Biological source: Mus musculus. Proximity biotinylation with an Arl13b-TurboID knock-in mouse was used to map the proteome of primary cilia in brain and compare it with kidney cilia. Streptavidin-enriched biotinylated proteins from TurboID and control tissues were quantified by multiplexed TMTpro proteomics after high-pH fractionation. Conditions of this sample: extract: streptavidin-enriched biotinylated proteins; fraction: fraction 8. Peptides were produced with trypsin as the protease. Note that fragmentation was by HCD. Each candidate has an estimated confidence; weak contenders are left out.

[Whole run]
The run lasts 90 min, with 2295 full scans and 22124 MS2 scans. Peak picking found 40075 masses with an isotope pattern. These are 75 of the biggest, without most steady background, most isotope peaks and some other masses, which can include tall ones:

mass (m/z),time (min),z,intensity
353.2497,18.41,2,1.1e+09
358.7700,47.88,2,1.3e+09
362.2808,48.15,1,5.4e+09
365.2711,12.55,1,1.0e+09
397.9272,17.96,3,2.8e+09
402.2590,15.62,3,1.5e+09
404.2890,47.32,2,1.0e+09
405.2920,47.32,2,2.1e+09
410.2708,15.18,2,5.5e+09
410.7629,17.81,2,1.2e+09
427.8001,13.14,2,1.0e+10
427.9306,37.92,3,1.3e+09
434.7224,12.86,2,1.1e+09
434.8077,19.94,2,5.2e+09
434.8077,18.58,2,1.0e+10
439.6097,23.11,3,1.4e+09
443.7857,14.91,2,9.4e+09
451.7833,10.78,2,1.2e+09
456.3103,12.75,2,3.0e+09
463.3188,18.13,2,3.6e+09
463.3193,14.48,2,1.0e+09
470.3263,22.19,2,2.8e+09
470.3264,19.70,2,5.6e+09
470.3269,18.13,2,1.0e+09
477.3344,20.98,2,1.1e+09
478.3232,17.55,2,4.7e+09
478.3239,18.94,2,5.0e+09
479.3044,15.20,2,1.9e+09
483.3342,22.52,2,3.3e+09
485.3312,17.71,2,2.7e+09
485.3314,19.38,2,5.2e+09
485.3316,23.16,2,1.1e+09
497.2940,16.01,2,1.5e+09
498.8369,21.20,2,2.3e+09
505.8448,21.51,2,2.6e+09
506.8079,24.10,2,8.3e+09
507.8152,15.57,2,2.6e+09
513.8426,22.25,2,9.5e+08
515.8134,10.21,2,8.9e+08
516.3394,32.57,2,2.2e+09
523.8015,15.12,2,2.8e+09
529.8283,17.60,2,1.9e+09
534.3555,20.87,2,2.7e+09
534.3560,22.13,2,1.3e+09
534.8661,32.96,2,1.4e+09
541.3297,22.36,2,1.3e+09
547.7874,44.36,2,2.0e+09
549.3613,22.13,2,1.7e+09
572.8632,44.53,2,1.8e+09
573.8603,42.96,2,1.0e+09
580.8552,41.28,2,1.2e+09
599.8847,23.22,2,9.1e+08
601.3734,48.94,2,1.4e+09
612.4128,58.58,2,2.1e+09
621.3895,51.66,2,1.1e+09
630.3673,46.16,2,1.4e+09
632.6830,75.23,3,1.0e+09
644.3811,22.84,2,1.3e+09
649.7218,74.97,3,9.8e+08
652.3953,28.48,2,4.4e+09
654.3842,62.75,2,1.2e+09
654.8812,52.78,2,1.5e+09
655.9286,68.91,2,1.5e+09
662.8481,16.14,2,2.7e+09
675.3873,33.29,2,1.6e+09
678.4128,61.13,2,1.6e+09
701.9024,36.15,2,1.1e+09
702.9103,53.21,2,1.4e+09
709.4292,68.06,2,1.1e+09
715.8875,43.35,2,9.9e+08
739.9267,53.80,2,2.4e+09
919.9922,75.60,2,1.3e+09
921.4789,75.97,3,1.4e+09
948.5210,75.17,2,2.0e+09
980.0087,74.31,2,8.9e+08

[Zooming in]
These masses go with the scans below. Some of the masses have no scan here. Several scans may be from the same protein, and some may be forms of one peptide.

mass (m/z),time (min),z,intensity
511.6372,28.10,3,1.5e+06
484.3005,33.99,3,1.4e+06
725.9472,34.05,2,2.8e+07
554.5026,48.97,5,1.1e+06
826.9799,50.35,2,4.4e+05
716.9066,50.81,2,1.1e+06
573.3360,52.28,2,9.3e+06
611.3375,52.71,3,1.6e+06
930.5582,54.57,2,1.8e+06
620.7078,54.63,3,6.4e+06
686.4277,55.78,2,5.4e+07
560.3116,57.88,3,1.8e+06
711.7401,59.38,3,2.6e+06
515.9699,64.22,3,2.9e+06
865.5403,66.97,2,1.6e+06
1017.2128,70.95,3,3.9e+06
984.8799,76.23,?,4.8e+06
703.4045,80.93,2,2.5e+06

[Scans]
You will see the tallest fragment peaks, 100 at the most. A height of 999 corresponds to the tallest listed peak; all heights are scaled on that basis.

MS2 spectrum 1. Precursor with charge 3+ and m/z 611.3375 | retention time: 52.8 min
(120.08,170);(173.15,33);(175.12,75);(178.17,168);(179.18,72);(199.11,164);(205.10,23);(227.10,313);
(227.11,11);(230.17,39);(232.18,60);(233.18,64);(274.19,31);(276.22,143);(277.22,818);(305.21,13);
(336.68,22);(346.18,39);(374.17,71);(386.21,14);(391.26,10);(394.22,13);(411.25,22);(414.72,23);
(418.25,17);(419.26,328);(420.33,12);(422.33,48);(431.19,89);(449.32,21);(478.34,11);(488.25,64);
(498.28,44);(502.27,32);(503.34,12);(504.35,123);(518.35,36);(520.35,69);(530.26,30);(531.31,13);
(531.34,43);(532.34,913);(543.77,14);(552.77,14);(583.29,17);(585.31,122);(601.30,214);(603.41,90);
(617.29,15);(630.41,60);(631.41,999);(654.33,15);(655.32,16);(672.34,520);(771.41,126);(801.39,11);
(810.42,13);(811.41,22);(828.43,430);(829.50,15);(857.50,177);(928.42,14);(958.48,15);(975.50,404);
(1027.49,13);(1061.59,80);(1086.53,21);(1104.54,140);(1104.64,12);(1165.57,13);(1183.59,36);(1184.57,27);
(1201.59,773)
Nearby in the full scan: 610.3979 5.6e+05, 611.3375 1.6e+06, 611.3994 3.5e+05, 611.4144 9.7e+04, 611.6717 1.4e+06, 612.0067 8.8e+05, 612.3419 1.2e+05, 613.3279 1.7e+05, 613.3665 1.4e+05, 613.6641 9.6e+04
Matched peaks:
y_1 175.12
y_2 274.19
y_3 411.25
y_4 498.28
y_5 585.31
y_6 672.34
y_6 2+ 336.68
y_7 771.41
y_7 2+ 386.21
y_8 828.43
y_8 2+ 414.72
y_9 975.50
y_9 2+ 488.25
y_10 1104.54
y_10 2+ 552.77
y_11 1201.59
y_11 2+ 601.30
b_1 419.26
b_2 532.34
b_3 631.41
b_5 857.50
b_7 1061.59
y_3-NH3 394.22
y_6-H2O 654.33
y_6-NH3 655.32
y_8-H2O 810.42
y_8-NH3 811.41
y_9-NH3 958.48
y_10-H2O 1086.53
y_10-H2O 2+ 543.77
y_11-H2O 1183.59
y_11-NH3 1184.57
a_1 391.26
a_2 504.35
a_3 603.41
int. PE-CO 199.11
int. FG 205.10
int. PE 227.10
int. PEF 374.17
int. PEFG 431.19
int. PEFGV 530.26
int. PEFGVS 617.29
Imm-F 120.08
whole tag 305.21
Assignment: (+304.21)-NLVPEFGVSSSHVR - 0.99
Source protein: CDP-diacylglycerol--glycerol-3-phosphate 3-phosphatidyltransferase, mitochondrial (Pgs1, Q8BHF7)

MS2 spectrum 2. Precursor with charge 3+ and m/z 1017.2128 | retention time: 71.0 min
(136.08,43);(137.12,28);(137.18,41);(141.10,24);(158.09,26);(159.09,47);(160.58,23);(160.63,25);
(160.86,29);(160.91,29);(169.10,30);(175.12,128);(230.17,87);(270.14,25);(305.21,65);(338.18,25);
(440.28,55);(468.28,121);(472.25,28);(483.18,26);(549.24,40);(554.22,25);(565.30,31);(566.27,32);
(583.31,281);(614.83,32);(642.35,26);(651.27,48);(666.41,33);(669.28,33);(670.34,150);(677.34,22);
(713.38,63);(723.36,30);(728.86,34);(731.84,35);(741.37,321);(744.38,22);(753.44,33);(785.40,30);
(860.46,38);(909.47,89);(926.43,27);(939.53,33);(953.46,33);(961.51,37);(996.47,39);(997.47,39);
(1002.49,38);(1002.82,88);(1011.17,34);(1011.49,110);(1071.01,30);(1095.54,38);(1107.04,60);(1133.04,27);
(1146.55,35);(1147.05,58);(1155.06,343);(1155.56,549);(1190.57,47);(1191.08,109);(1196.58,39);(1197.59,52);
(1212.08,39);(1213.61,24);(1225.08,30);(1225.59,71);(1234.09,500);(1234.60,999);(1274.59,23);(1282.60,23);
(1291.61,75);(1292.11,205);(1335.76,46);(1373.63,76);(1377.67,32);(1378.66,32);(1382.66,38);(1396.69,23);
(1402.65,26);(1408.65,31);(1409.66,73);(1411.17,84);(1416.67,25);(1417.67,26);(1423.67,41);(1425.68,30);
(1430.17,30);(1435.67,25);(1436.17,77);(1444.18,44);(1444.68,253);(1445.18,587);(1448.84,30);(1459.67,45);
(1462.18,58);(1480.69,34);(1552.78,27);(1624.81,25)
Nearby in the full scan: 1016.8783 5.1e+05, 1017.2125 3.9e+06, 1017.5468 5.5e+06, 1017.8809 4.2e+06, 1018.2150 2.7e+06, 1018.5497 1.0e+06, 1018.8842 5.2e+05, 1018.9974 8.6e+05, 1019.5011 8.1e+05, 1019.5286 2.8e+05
Matched peaks:
y_3 666.41
y_4 753.44
y_5 939.53
y_9 1335.76
b_3 642.35
b_5 860.46
b_6 961.51
b_8 2+ 565.30
b_9 2+ 614.83
b_12 2+ 744.38
b_6-H2O 2+ 472.25
Imm-W 159.09
whole tag 305.21
Assignment: (+304.21)-AEHFATPAVGDSVQPSLVWSSQK(+304.21) - 0.90
Source protein: RAB11-binding protein RELCH (Relch, Q148V7)

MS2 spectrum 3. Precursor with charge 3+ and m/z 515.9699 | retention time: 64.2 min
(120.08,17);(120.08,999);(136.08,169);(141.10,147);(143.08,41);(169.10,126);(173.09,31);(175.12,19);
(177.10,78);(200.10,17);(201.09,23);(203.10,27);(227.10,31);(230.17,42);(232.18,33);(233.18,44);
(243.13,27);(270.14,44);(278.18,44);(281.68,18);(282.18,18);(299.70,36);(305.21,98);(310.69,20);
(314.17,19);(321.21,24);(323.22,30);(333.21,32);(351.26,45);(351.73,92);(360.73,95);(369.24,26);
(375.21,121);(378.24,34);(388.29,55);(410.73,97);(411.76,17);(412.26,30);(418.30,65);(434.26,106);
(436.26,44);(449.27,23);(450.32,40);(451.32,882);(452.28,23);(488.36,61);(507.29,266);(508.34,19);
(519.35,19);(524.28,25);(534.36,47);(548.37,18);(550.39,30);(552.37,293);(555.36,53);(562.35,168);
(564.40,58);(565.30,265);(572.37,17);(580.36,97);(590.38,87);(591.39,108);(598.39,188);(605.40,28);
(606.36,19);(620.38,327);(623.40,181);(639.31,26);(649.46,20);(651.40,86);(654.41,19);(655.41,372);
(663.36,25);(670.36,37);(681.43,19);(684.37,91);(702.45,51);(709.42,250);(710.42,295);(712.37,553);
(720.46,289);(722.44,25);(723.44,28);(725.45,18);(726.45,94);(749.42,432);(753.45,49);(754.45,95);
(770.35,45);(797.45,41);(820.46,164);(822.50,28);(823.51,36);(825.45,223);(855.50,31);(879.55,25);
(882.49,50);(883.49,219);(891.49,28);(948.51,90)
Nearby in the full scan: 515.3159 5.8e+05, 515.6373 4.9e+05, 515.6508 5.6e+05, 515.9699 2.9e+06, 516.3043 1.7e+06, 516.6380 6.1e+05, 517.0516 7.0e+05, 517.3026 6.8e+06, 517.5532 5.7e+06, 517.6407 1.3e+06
Matched peaks:
y_1 451.32
y_2 598.39
y_2 2+ 299.70
y_3 655.41
y_4 726.45
b_1 436.26
b_2 507.29
b_3 620.38
b_4 749.42
b_5 820.46
b_6 891.49
b_7 948.51
y_4-NH3 709.42
int. AA 143.08
int. EA-CO 173.09
int. AAG 200.10
int. EA 201.09
int. IE 243.13
int. AIE 314.17
Imm-F 120.08
whole tag 305.21
Assignment: (+304.21)-MAIEAAGFK(+304.21) - 0.99
Source protein: Calpain-1 catalytic subunit (Capn1, O35350)

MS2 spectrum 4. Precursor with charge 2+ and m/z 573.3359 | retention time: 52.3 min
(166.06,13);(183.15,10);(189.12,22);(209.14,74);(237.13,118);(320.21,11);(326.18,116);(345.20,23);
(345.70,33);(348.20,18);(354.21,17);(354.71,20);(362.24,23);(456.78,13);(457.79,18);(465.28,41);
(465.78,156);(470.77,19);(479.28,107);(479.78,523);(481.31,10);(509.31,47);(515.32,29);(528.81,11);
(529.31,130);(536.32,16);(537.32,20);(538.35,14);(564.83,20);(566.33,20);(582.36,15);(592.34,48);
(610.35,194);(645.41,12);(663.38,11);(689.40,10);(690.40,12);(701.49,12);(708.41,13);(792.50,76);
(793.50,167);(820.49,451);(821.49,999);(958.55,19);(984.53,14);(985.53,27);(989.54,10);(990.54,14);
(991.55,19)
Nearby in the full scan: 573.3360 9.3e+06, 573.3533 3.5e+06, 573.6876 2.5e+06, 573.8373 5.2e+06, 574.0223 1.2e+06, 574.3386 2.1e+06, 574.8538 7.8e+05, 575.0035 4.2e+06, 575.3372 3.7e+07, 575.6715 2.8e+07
Matched peaks:
y_2 189.12
y_3 326.18
y_5 536.32
b_1 362.24
b_2 509.31
b_3 610.35
b_5 820.49
b_6 2+ 479.28
b_7 2+ 528.81
b_3-H2O 592.34
b_4-H2O 689.40
a_2 481.31
a_3 582.36
a_5 792.50
int. PLH 348.20
Assignment: (+304.21)-GFTPLHVA - 0.99
Source protein: Ankyrin-2 (Ank2, Q8C8R3) (or a close relative)

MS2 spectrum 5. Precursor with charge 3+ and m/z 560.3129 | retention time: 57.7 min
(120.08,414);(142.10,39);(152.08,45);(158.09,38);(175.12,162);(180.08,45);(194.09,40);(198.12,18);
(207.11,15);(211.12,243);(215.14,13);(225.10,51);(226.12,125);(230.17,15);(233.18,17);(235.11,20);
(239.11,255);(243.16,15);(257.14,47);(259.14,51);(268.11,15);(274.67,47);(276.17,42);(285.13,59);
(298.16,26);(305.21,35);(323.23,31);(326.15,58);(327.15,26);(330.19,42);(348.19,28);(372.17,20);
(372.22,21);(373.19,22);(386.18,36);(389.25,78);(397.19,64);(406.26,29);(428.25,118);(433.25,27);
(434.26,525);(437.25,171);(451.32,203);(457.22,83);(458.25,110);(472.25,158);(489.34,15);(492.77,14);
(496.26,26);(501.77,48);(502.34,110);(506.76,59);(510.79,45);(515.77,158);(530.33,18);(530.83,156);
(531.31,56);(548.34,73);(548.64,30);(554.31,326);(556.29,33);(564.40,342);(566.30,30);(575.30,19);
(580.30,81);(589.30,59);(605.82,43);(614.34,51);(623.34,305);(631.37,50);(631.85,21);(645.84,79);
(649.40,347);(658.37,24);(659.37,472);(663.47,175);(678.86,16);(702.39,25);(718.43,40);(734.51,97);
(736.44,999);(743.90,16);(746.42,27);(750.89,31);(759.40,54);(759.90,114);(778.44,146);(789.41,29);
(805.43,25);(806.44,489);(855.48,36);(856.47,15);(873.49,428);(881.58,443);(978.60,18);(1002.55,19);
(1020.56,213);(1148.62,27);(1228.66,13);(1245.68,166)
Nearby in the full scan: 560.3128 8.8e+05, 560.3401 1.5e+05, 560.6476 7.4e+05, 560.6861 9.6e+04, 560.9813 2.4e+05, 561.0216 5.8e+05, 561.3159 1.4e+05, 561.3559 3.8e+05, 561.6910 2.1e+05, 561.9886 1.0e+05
Matched peaks:
y_1 175.12
y_2 276.17
y_3 389.25
y_4 502.34
y_5 649.40
y_6 736.44
y_7 873.49
y_7 2+ 437.25
y_8 1020.56
y_8 2+ 510.79
y_9 1148.62
y_10 1245.68
y_10 2+ 623.34
b_1 434.26
b_2 531.31
b_3 659.37
b_4 806.44
b_5 2+ 472.25
b_6 2+ 515.77
b_7 2+ 589.30
b_8 2+ 645.84
b_9 2+ 702.39
y_1-NH3 158.09
y_2-NH3 259.14
y_3-NH3 372.22
y_4-NH3 2+ 243.16
y_6-H2O 718.43
y_7-H2O 855.48
y_7-NH3 856.47
y_7-H2O 2+ 428.25
y_8-H2O 1002.55
y_9-NH3 2+ 566.30
y_10-NH3 1228.66
y_10-H2O 2+ 614.34
b_4-NH3 789.41
b_6-H2O 2+ 506.76
b_7-H2O 2+ 580.30
b_10-H2O 2+ 743.90
a_1 406.26
a_3 631.37
a_4 778.44
parent-H2O 3+ 554.31
int. PQ-CO 198.12
int. SF-CO 207.11
int. IT 215.14
int. HS 225.10
int. PQ 226.12
int. SF 235.11
int. FH-CO 257.14
int. FH 285.13
int. SFI 348.19
int. FHS 372.17
int. PQF 373.19
Imm-F 120.08
whole tag 305.21
Assignment: (+304.21)-EPQFHSFIITR - 0.99
Source protein: DENN domain-containing protein 5B (Dennd5b, A2RSQ0)

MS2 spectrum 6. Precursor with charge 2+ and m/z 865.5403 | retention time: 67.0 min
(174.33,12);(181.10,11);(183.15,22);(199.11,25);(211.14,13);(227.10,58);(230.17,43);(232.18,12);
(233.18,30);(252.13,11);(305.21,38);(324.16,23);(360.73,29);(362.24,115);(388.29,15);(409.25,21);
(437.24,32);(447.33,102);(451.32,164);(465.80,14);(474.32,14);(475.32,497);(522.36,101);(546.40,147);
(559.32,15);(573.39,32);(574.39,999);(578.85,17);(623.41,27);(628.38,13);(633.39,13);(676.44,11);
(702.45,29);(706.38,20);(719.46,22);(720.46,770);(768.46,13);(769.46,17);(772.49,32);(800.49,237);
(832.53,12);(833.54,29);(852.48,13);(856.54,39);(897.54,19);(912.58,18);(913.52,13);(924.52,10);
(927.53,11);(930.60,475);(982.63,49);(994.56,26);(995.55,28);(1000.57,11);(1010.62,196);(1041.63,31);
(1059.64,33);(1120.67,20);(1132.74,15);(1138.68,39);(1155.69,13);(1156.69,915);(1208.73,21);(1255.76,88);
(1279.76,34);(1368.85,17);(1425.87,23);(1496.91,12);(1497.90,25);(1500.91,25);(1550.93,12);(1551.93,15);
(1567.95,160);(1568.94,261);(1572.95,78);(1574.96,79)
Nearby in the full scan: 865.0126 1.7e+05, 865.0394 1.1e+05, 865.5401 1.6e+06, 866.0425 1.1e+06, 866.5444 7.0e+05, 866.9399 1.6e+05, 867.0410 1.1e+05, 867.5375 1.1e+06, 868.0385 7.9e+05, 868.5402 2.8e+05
Matched peaks:
y_1 451.32
y_2 522.36
y_3 623.41
y_4 720.46
y_5 833.54
y_6 930.60
y_6 2+ 465.80
y_7 1059.64
y_8 1156.69
y_8 2+ 578.85
y_9 1255.76
y_9 2+ 628.38
y_10 1368.85
b_1 362.24
b_2 475.32
b_3 574.39
b_5 800.49
b_6 897.54
b_7 1010.62
b_9 1208.73
b_10 1279.76
y_4-H2O 702.45
y_6-H2O 912.58
y_7-H2O 1041.63
y_8-H2O 1138.68
a_2 447.33
a_3 546.40
a_5 772.49
a_7 982.63
parent-H2O 2+ 856.54
int. PT-H2O 181.10
int. PL-CO 183.15
int. PT 199.11
int. PL 211.14
int. PE 227.10
int. PEP 324.16
int. PLPT 409.25
int. PEPL 437.24
whole tag 305.21
Assignment: (+304.21)-GLVPEPLPTAK(+304.21) - 0.99
Source protein: Ankyrin-2 (Ank2, Q8C8R3)

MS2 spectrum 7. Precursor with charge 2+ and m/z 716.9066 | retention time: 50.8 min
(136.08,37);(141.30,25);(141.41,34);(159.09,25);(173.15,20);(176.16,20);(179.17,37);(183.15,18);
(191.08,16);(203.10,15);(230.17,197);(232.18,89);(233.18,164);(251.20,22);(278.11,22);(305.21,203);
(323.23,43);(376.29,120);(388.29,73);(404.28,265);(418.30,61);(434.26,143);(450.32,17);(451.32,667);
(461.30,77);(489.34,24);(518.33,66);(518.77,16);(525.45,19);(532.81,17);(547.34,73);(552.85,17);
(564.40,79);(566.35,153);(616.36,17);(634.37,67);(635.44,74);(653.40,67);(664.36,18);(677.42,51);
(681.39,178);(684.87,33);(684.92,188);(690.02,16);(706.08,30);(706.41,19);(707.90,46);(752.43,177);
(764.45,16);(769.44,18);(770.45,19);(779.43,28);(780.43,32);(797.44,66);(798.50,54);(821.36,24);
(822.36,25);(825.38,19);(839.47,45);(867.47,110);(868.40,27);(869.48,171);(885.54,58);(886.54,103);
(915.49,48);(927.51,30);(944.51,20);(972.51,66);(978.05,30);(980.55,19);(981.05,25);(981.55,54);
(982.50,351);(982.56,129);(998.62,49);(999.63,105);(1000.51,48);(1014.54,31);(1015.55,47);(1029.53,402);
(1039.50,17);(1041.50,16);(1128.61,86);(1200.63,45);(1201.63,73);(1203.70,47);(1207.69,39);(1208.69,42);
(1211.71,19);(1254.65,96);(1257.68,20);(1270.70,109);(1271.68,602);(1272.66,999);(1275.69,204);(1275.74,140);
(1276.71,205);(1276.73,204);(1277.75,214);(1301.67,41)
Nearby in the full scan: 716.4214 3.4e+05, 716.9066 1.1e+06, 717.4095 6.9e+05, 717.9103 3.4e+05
Matched peaks:
y_1 451.32
y_2 566.35
y_3 752.43
y_4 915.49
y_5 972.51
y_6 1029.53
b_1 404.28
b_2 461.30
b_3 518.33
b_4 681.39
b_5 867.47
b_6 982.50
a_1 376.29
a_4 653.40
a_5 839.47
parent-H2O 2+ 707.90
int. GGY 278.11
Imm-Y 136.08
Imm-W 159.09
whole tag 305.21
Assignment: (+304.21)-VGGYWDK(+304.21) - 0.99
Source protein: Protein unc-79 homolog (Unc79, Q0KK59)

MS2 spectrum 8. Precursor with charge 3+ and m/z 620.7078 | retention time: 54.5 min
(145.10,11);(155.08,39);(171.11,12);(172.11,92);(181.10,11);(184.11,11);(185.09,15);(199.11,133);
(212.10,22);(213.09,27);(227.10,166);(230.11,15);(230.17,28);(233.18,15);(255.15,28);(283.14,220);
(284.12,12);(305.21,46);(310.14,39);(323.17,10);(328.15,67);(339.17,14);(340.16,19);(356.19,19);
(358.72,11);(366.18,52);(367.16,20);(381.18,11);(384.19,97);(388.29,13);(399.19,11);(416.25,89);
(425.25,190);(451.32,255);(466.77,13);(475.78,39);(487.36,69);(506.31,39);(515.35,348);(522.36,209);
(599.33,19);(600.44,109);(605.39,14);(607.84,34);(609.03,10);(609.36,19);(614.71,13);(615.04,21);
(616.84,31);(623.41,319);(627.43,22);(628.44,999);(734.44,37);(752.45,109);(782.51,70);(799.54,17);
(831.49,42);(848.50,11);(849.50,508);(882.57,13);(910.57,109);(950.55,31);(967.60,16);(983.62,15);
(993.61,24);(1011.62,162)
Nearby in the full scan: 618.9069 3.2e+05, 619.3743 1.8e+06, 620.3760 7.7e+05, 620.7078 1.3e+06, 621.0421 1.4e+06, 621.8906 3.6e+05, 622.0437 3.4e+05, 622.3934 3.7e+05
Matched peaks:
y_1 451.32
y_2 522.36
y_3 623.41
y_4 752.45
y_5 849.50
y_5 2+ 425.25
y_6 950.55
y_6 2+ 475.78
y_9 2+ 616.84
b_2 515.35
b_3 628.44
b_5 782.51
b_6 910.57
b_7 1011.62
y_3-H2O 605.39
y_4-H2O 734.44
y_5-H2O 831.49
y_5-H2O 2+ 416.25
y_6-H2O 2+ 466.77
y_9-H2O 2+ 607.84
b_7-H2O 993.61
a_2 487.36
a_3 600.44
a_6 882.57
a_7 983.62
parent-H2O 3+ 614.71
parent-NH3 3+ 615.04
int. PG 155.08
int. TP-CO 171.11
int. TP-H2O 181.10
int. TP 199.11
int. QT-H2O 212.10
int. PE 227.10
int. QT 230.11
int. PGQ 283.14
int. TPE-H2O 310.14
int. TPE 328.15
int. PGQT 384.19
int. PETA 399.19
whole tag 305.21
Assignment: (+304.21)-PLLPGQTPETAK(+304.21) - 0.99
Source protein: Protein NDRG2 (Ndrg2, Q9QYG0)

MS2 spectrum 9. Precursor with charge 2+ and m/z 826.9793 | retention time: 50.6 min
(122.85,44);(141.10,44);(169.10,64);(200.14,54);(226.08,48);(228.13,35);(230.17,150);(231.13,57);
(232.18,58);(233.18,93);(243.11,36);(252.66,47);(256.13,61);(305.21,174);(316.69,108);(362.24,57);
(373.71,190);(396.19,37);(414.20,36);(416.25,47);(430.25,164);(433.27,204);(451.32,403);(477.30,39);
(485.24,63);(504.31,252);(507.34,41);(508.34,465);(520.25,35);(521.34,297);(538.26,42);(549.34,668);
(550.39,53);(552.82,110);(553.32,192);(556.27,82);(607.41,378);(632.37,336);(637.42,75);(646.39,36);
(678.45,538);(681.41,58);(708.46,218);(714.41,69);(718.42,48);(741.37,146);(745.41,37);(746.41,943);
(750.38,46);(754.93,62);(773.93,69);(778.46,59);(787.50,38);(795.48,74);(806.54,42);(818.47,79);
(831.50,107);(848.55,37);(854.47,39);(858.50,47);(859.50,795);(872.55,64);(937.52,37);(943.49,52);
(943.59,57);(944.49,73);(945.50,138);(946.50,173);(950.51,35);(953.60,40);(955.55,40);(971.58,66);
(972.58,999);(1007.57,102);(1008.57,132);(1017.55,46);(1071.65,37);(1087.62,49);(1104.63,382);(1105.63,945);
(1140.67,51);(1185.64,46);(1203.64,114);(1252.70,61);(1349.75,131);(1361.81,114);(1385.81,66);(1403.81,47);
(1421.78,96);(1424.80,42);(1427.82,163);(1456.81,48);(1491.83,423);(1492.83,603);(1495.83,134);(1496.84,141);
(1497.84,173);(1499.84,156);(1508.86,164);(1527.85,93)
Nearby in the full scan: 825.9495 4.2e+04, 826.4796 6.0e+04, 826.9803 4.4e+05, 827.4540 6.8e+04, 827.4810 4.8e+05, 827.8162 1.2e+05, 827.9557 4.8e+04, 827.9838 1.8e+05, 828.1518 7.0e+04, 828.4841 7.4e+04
Matched peaks:
y_1 451.32
y_2 550.39
y_3 637.42
y_4 708.46
y_7 1007.57
y_8 1104.63
y_8 2+ 552.82
b_2 549.34
b_3 646.39
b_6 945.50
a_2 521.34
parent-NH3 2+ 818.47
whole tag 305.21
Assignment: (+304.21)-PFPPSDASVK(+304.21) - 0.99
Source protein: Ankyrin-2 (Ank2, Q8C8R3)

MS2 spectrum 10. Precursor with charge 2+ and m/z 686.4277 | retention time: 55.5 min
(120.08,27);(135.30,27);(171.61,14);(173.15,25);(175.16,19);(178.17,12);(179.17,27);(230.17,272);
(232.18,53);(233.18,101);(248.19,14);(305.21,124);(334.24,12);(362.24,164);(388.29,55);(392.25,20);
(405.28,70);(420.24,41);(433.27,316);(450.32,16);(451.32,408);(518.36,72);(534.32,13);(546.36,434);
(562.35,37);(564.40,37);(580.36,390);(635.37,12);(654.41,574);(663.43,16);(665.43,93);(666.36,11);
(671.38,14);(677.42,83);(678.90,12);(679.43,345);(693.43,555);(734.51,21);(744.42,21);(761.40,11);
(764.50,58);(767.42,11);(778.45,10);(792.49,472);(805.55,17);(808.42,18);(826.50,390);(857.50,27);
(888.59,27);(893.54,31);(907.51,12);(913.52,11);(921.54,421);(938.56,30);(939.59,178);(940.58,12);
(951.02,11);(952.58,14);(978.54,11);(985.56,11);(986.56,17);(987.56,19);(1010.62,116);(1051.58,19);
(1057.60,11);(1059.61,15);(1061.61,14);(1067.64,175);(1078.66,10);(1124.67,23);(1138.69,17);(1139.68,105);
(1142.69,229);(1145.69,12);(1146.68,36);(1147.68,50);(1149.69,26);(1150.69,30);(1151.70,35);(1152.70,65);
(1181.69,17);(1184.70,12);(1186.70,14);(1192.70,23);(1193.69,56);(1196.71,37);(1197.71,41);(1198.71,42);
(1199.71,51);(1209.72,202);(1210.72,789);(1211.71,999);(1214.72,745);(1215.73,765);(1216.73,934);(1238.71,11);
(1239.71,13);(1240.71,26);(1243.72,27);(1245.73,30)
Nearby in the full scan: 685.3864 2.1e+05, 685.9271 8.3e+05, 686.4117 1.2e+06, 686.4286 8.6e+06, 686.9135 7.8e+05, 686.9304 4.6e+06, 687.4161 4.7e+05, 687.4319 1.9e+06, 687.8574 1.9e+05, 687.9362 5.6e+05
Matched peaks:
y_1 451.32
y_2 580.36
y_3 679.43
y_4 826.50
y_5 939.59
y_6 1010.62
b_1 362.24
b_2 433.27
b_3 546.36
b_4 693.43
b_5 792.49
b_6 921.54
y_2-H2O 562.35
a_1 334.24
a_2 405.28
a_3 518.36
a_4 665.43
a_5 764.50
a_6 893.54
parent-H2O 2+ 677.42
Imm-F 120.08
whole tag 305.21
Assignment: (+304.21)-GALFVEK(+304.21) - 0.35

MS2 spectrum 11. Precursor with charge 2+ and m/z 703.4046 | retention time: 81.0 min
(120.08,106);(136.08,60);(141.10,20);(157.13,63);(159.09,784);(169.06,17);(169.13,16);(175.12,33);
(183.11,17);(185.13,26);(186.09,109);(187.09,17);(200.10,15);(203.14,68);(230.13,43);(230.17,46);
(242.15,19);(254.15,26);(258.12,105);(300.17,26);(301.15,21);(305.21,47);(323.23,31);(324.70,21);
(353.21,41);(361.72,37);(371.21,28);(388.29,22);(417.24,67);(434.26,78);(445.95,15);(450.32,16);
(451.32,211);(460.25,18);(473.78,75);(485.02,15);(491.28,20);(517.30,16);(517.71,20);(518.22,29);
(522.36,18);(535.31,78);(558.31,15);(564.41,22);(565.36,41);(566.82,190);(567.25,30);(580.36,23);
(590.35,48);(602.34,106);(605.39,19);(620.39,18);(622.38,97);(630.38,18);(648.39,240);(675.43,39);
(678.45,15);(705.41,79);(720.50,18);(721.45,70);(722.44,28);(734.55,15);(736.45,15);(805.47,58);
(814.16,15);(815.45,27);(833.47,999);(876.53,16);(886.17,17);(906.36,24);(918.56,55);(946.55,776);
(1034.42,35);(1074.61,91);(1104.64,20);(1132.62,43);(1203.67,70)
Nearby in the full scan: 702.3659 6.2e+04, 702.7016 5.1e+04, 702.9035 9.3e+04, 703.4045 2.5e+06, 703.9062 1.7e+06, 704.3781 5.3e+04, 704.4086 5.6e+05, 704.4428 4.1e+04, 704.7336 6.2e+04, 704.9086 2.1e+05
Matched peaks:
y_2 203.14
y_4 460.25
b_1 434.26
b_2 535.31
b_3 648.39
b_4 705.41
b_5 833.47
b_6 946.55
b_7 1132.62
b_8 1203.67
y_2-H2O 185.13
b_3-H2O 630.38
b_5-H2O 815.45
a_3 620.39
a_5 805.47
a_6 918.56
a_7 1104.64
int. GQ 186.09
int. WA-CO 230.13
int. QI 242.15
int. WA 258.12
int. IW 300.17
int. IWA 371.21
Imm-W 159.09
whole tag 305.21
Assignment: (+304.21)-ETLGQIWALA - 0.99
Source protein: Synergin gamma (Synrg, Q5SV85)

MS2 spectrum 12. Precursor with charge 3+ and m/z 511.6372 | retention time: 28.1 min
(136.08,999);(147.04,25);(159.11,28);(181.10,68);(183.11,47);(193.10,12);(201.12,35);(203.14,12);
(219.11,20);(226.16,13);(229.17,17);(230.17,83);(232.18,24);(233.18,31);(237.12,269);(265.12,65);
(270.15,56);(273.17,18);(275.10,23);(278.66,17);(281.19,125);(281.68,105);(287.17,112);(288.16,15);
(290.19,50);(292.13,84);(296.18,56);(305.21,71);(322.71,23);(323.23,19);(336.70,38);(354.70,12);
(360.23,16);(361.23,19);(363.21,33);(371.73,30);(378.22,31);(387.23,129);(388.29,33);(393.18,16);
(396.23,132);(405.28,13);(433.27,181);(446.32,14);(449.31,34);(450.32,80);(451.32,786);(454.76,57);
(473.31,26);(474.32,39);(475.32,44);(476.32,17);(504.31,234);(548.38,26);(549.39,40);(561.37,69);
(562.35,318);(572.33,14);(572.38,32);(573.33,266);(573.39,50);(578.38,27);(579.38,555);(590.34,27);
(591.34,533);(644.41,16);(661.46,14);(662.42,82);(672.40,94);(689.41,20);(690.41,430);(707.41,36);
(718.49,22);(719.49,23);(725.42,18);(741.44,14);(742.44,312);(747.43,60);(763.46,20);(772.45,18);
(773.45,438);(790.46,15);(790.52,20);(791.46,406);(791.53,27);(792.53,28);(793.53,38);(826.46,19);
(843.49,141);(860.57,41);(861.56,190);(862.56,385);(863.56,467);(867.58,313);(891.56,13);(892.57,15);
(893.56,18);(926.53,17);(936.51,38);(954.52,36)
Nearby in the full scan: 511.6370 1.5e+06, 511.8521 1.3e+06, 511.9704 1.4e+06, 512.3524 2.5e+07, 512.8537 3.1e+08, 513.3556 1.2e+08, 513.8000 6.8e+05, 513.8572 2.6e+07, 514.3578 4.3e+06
Matched peaks:
y_1 451.32
y_1 2+ 226.16
y_2 579.38
y_2 2+ 290.19
y_3 742.44
y_3 2+ 371.73
y_4 843.49
b_1 433.27
b_2 504.31
b_3 591.34
b_4 690.41
b_5 791.46
b_6 954.52
y_2-H2O 561.37
y_2-NH3 562.35
y_2-NH3 2+ 281.68
y_3-NH3 725.42
y_3-NH3 2+ 363.21
y_4-NH3 826.46
b_3-H2O 573.33
b_4-H2O 672.40
b_5-H2O 773.45
b_6-H2O 936.51
a_1 405.28
a_2 476.32
a_4 662.42
a_5 763.46
a_6 926.53
int. VT-H2O 183.11
int. VT 201.12
int. TY-CO 237.12
int. TY 265.12
int. SVT-H2O 270.15
int. SVT 288.16
int. YQ 292.13
int. TYQ 393.18
Imm-Y 136.08
whole tag 305.21
Assignment: (+304.21)-QASVTYQK(+304.21) - 0.99
Source protein: Syndecan-3 (Sdc3, Q64519)

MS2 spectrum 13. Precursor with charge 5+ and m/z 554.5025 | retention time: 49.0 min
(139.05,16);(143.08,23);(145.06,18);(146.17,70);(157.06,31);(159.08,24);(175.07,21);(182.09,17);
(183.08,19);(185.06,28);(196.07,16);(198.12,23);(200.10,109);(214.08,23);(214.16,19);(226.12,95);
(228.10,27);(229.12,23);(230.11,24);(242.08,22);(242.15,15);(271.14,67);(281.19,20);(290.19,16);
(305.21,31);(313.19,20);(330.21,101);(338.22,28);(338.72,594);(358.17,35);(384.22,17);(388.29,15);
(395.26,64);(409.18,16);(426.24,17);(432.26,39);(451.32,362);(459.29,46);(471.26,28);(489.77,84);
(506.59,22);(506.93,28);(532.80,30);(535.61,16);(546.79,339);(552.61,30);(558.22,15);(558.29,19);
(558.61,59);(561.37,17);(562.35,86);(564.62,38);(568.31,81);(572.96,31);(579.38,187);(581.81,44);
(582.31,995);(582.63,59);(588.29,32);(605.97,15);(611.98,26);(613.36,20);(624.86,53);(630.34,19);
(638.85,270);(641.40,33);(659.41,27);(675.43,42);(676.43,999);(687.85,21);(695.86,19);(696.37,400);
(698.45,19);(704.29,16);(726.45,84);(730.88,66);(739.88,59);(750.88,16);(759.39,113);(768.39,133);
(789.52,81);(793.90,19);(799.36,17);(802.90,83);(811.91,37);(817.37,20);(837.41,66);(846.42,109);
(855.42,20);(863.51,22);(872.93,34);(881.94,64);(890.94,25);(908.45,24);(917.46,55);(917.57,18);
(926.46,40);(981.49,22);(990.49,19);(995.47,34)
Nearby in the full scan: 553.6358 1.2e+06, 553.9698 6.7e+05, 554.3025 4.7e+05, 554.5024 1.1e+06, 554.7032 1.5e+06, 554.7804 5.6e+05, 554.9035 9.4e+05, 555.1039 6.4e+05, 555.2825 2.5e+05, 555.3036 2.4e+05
Matched peaks:
y_1 451.32
y_2 579.38
y_2 2+ 290.19
y_3 676.43
y_3 2+ 338.72
y_4 789.52
y_4 2+ 395.26
y_5 917.57
b_2 459.29
b_4 613.36
b_5 726.45
b_6 863.51
b_6 2+ 432.26
b_7 2+ 489.77
b_8 2+ 546.79
b_9 2+ 582.31
b_10 2+ 638.85
b_11 2+ 696.37
b_12 2+ 739.88
b_13 2+ 768.39
b_14 2+ 811.91
b_15 2+ 855.42
b_16 2+ 890.94
b_17 2+ 926.46
b_18 2+ 990.49
y_2-H2O 561.37
y_2-NH3 562.35
y_3-NH3 659.41
y_3-NH3 2+ 330.21
b_10-NH3 2+ 630.34
b_11-NH3 2+ 687.85
b_12-H2O 2+ 730.88
b_13-H2O 2+ 759.39
b_14-H2O 2+ 802.90
b_15-H2O 2+ 846.42
b_16-H2O 2+ 881.94
b_17-H2O 2+ 917.46
b_18-H2O 2+ 981.49
a_5 698.45
int. AA 143.08
int. SG 145.06
int. SS-H2O 157.06
int. SA 159.08
int. SS 175.07
int. PQ-CO 198.12
int. AQ 200.10
int. QL-CO 214.16
int. PQ 226.12
int. ID 229.12
int. SAA 230.11
int. QL 242.15
int. AAQ 271.14
int. AQL 313.19
int. SAAQ 358.17
int. AAQL 384.22
whole tag 305.21
Assignment: (+304.21)-PGPGLHDNAIDSGSSAAQLPQK(+304.21) - 0.99
Source protein: Syndecan-3 (Sdc3, Q64519)

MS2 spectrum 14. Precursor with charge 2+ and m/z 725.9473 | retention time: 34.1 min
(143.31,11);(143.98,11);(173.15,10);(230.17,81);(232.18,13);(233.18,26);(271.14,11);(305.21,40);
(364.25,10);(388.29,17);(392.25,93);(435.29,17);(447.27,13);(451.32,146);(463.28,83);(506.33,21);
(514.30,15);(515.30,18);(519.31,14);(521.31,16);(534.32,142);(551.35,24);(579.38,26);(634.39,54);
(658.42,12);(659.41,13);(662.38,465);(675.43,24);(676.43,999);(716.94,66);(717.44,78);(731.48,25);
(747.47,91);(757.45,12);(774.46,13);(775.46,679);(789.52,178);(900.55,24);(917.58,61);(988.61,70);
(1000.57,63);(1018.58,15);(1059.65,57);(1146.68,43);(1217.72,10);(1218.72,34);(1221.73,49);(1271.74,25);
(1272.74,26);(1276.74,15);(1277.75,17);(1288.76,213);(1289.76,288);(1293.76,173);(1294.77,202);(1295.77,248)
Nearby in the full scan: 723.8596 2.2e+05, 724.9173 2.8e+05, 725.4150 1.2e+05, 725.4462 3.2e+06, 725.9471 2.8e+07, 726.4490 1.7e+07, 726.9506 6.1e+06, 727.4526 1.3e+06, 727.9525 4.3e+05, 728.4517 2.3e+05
Relative to scan 13, the neutral mass is about 1317.60 Da lighter. The peaks in common include scan 13's y_1, y_2, y_3, y_4 and y_5.
Matched peaks:
y_1 451.32
y_2 579.38
y_3 676.43
y_4 789.52
y_5 917.58
y_6 988.61
y_7 1059.65
b_1 392.25
b_2 463.28
b_3 534.32
b_4 662.38
b_5 775.46
b_7 1000.57
y_3-H2O 658.42
y_3-NH3 659.41
y_5-NH3 900.55
b_5-H2O 757.45
a_1 364.25
a_2 435.29
a_3 506.33
a_4 634.39
a_5 747.47
parent-H2O 2+ 716.94
parent-NH3 2+ 717.44
int. AAQ 271.14
whole tag 305.21
Assignment: (+304.21)-SAAQLPQK(+304.21) - 0.99
Source protein: Syndecan-3 (Sdc3, Q64519)

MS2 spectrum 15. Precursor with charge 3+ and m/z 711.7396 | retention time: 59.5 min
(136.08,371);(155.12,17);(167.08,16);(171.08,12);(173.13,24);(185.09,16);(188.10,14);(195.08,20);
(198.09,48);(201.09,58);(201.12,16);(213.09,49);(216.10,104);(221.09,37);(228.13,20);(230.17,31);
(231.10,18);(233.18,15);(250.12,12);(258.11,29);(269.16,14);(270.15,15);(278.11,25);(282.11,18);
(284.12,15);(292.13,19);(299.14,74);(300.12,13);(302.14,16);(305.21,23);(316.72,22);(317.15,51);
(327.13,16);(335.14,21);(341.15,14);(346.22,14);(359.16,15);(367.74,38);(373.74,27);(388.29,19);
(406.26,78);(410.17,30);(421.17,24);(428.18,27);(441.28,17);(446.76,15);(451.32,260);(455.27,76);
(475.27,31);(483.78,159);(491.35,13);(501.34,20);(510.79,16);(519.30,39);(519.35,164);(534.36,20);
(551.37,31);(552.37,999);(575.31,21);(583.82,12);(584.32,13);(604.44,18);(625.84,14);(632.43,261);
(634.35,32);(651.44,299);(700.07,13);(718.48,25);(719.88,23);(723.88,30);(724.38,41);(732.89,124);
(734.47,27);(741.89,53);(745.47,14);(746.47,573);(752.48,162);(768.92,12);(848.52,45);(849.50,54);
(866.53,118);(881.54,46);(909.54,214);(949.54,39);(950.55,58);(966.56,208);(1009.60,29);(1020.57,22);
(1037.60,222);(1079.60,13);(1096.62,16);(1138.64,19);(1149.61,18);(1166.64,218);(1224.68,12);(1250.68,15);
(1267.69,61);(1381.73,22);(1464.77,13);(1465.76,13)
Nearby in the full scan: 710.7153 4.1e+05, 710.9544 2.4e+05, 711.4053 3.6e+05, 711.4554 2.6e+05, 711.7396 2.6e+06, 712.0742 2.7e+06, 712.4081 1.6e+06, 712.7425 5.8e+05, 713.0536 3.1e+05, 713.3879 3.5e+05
Matched peaks:
y_1 451.32
y_2 552.37
y_3 651.44
y_4 752.48
y_5 866.53
y_7 1096.62
y_9 1224.68
b_1 406.26
b_2 519.35
b_3 632.43
b_4 746.47
b_5 909.54
b_6 966.56
b_7 1037.60
b_8 1166.64
b_9 1267.69
b_10 1381.73
y_2-H2O 534.36
y_4-H2O 734.47
y_4-H2O 2+ 367.74
y_5-H2O 848.52
y_5-NH3 849.50
y_6-NH3 950.55
y_7-NH3 1079.60
b_2-H2O 501.34
b_7-NH3 1020.57
b_8-NH3 1149.61
b_11-H2O 1464.77
b_11-NH3 1465.76
a_2 491.35
a_3 604.44
a_4 718.48
a_5 881.54
a_7 1009.60
a_8 1138.64
int. TV-CO 173.13
int. TN-CO 188.10
int. TN-H2O 198.09
int. AE 201.09
int. TV 201.12
int. ET-H2O 213.09
int. TN 216.10
int. YG 221.09
int. LN 228.13
int. ET 231.10
int. NY-CO 250.12
int. GAE 258.11
int. NY 278.11
int. AET-H2O 284.12
int. YGA 292.13
int. TNT-H2O 299.14
int. AET 302.14
int. TNT 317.15
int. NYG 335.14
int. GAET 359.16
int. YGAE 421.17
Imm-Y 136.08
whole tag 305.21
Assignment: (+304.21)-TLLNYGAETNTVTK(+304.21) - 0.99
Source protein: Ankyrin-2 (Ank2, Q8C8R3)

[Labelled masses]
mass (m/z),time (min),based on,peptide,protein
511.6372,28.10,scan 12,(+304.21)-QASVTYQK(+304.21),Sdc3
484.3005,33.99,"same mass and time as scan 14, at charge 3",(+304.21)-SAAQLPQK(+304.21),Sdc3
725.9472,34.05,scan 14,(+304.21)-SAAQLPQK(+304.21),Sdc3
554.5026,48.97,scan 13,(+304.21)-PGPGLHDNAIDSGSSAAQLPQK(+304.21),Sdc3
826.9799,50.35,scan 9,(+304.21)-PFPPSDASVK(+304.21),Ank2
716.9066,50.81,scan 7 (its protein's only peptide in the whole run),(+304.21)-VGGYWDK(+304.21),Unc79 (rests on one peptide)
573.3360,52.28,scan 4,(+304.21)-GFTPLHVA,Ank2 (or a close relative)
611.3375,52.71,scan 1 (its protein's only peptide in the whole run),(+304.21)-NLVPEFGVSSSHVR,Pgs1 (rests on one peptide)
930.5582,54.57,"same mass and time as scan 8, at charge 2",(+304.21)-PLLPGQTPETAK(+304.21),Ndrg2
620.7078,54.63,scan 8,(+304.21)-PLLPGQTPETAK(+304.21),Ndrg2
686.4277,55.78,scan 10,(+304.21)-GALFVEK(+304.21) (only a guess),-
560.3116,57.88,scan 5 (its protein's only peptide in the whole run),(+304.21)-EPQFHSFIITR,Dennd5b (rests on one peptide)
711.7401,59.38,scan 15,(+304.21)-TLLNYGAETNTVTK(+304.21),Ank2
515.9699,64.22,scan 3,(+304.21)-MAIEAAGFK(+304.21),Capn1
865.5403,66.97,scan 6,(+304.21)-GLVPEPLPTAK(+304.21),Ank2
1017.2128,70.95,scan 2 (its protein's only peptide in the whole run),(+304.21)-AEHFATPAVGDSVQPSLVWSSQK(+304.21),Relch (rests on one peptide)
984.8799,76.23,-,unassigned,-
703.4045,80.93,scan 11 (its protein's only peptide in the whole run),(+304.21)-ETLGQIWALA,Synrg (rests on one peptide)

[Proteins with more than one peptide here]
- Scans 4, 6, 9 and 15: 4 peptides of Ankyrin-2 (Ank2, Q8C8R3). These scans cover residues 563-570, 647-660, 1709-1719 and 2340-2349 of its 3898 residues. 1 of the peptides could also come from a close relative.
- Scans 12, 13 and 14: 3 peptides of Syndecan-3 (Sdc3, Q64519). These scans cover residues 356-377 and 426-433 of its 442 residues.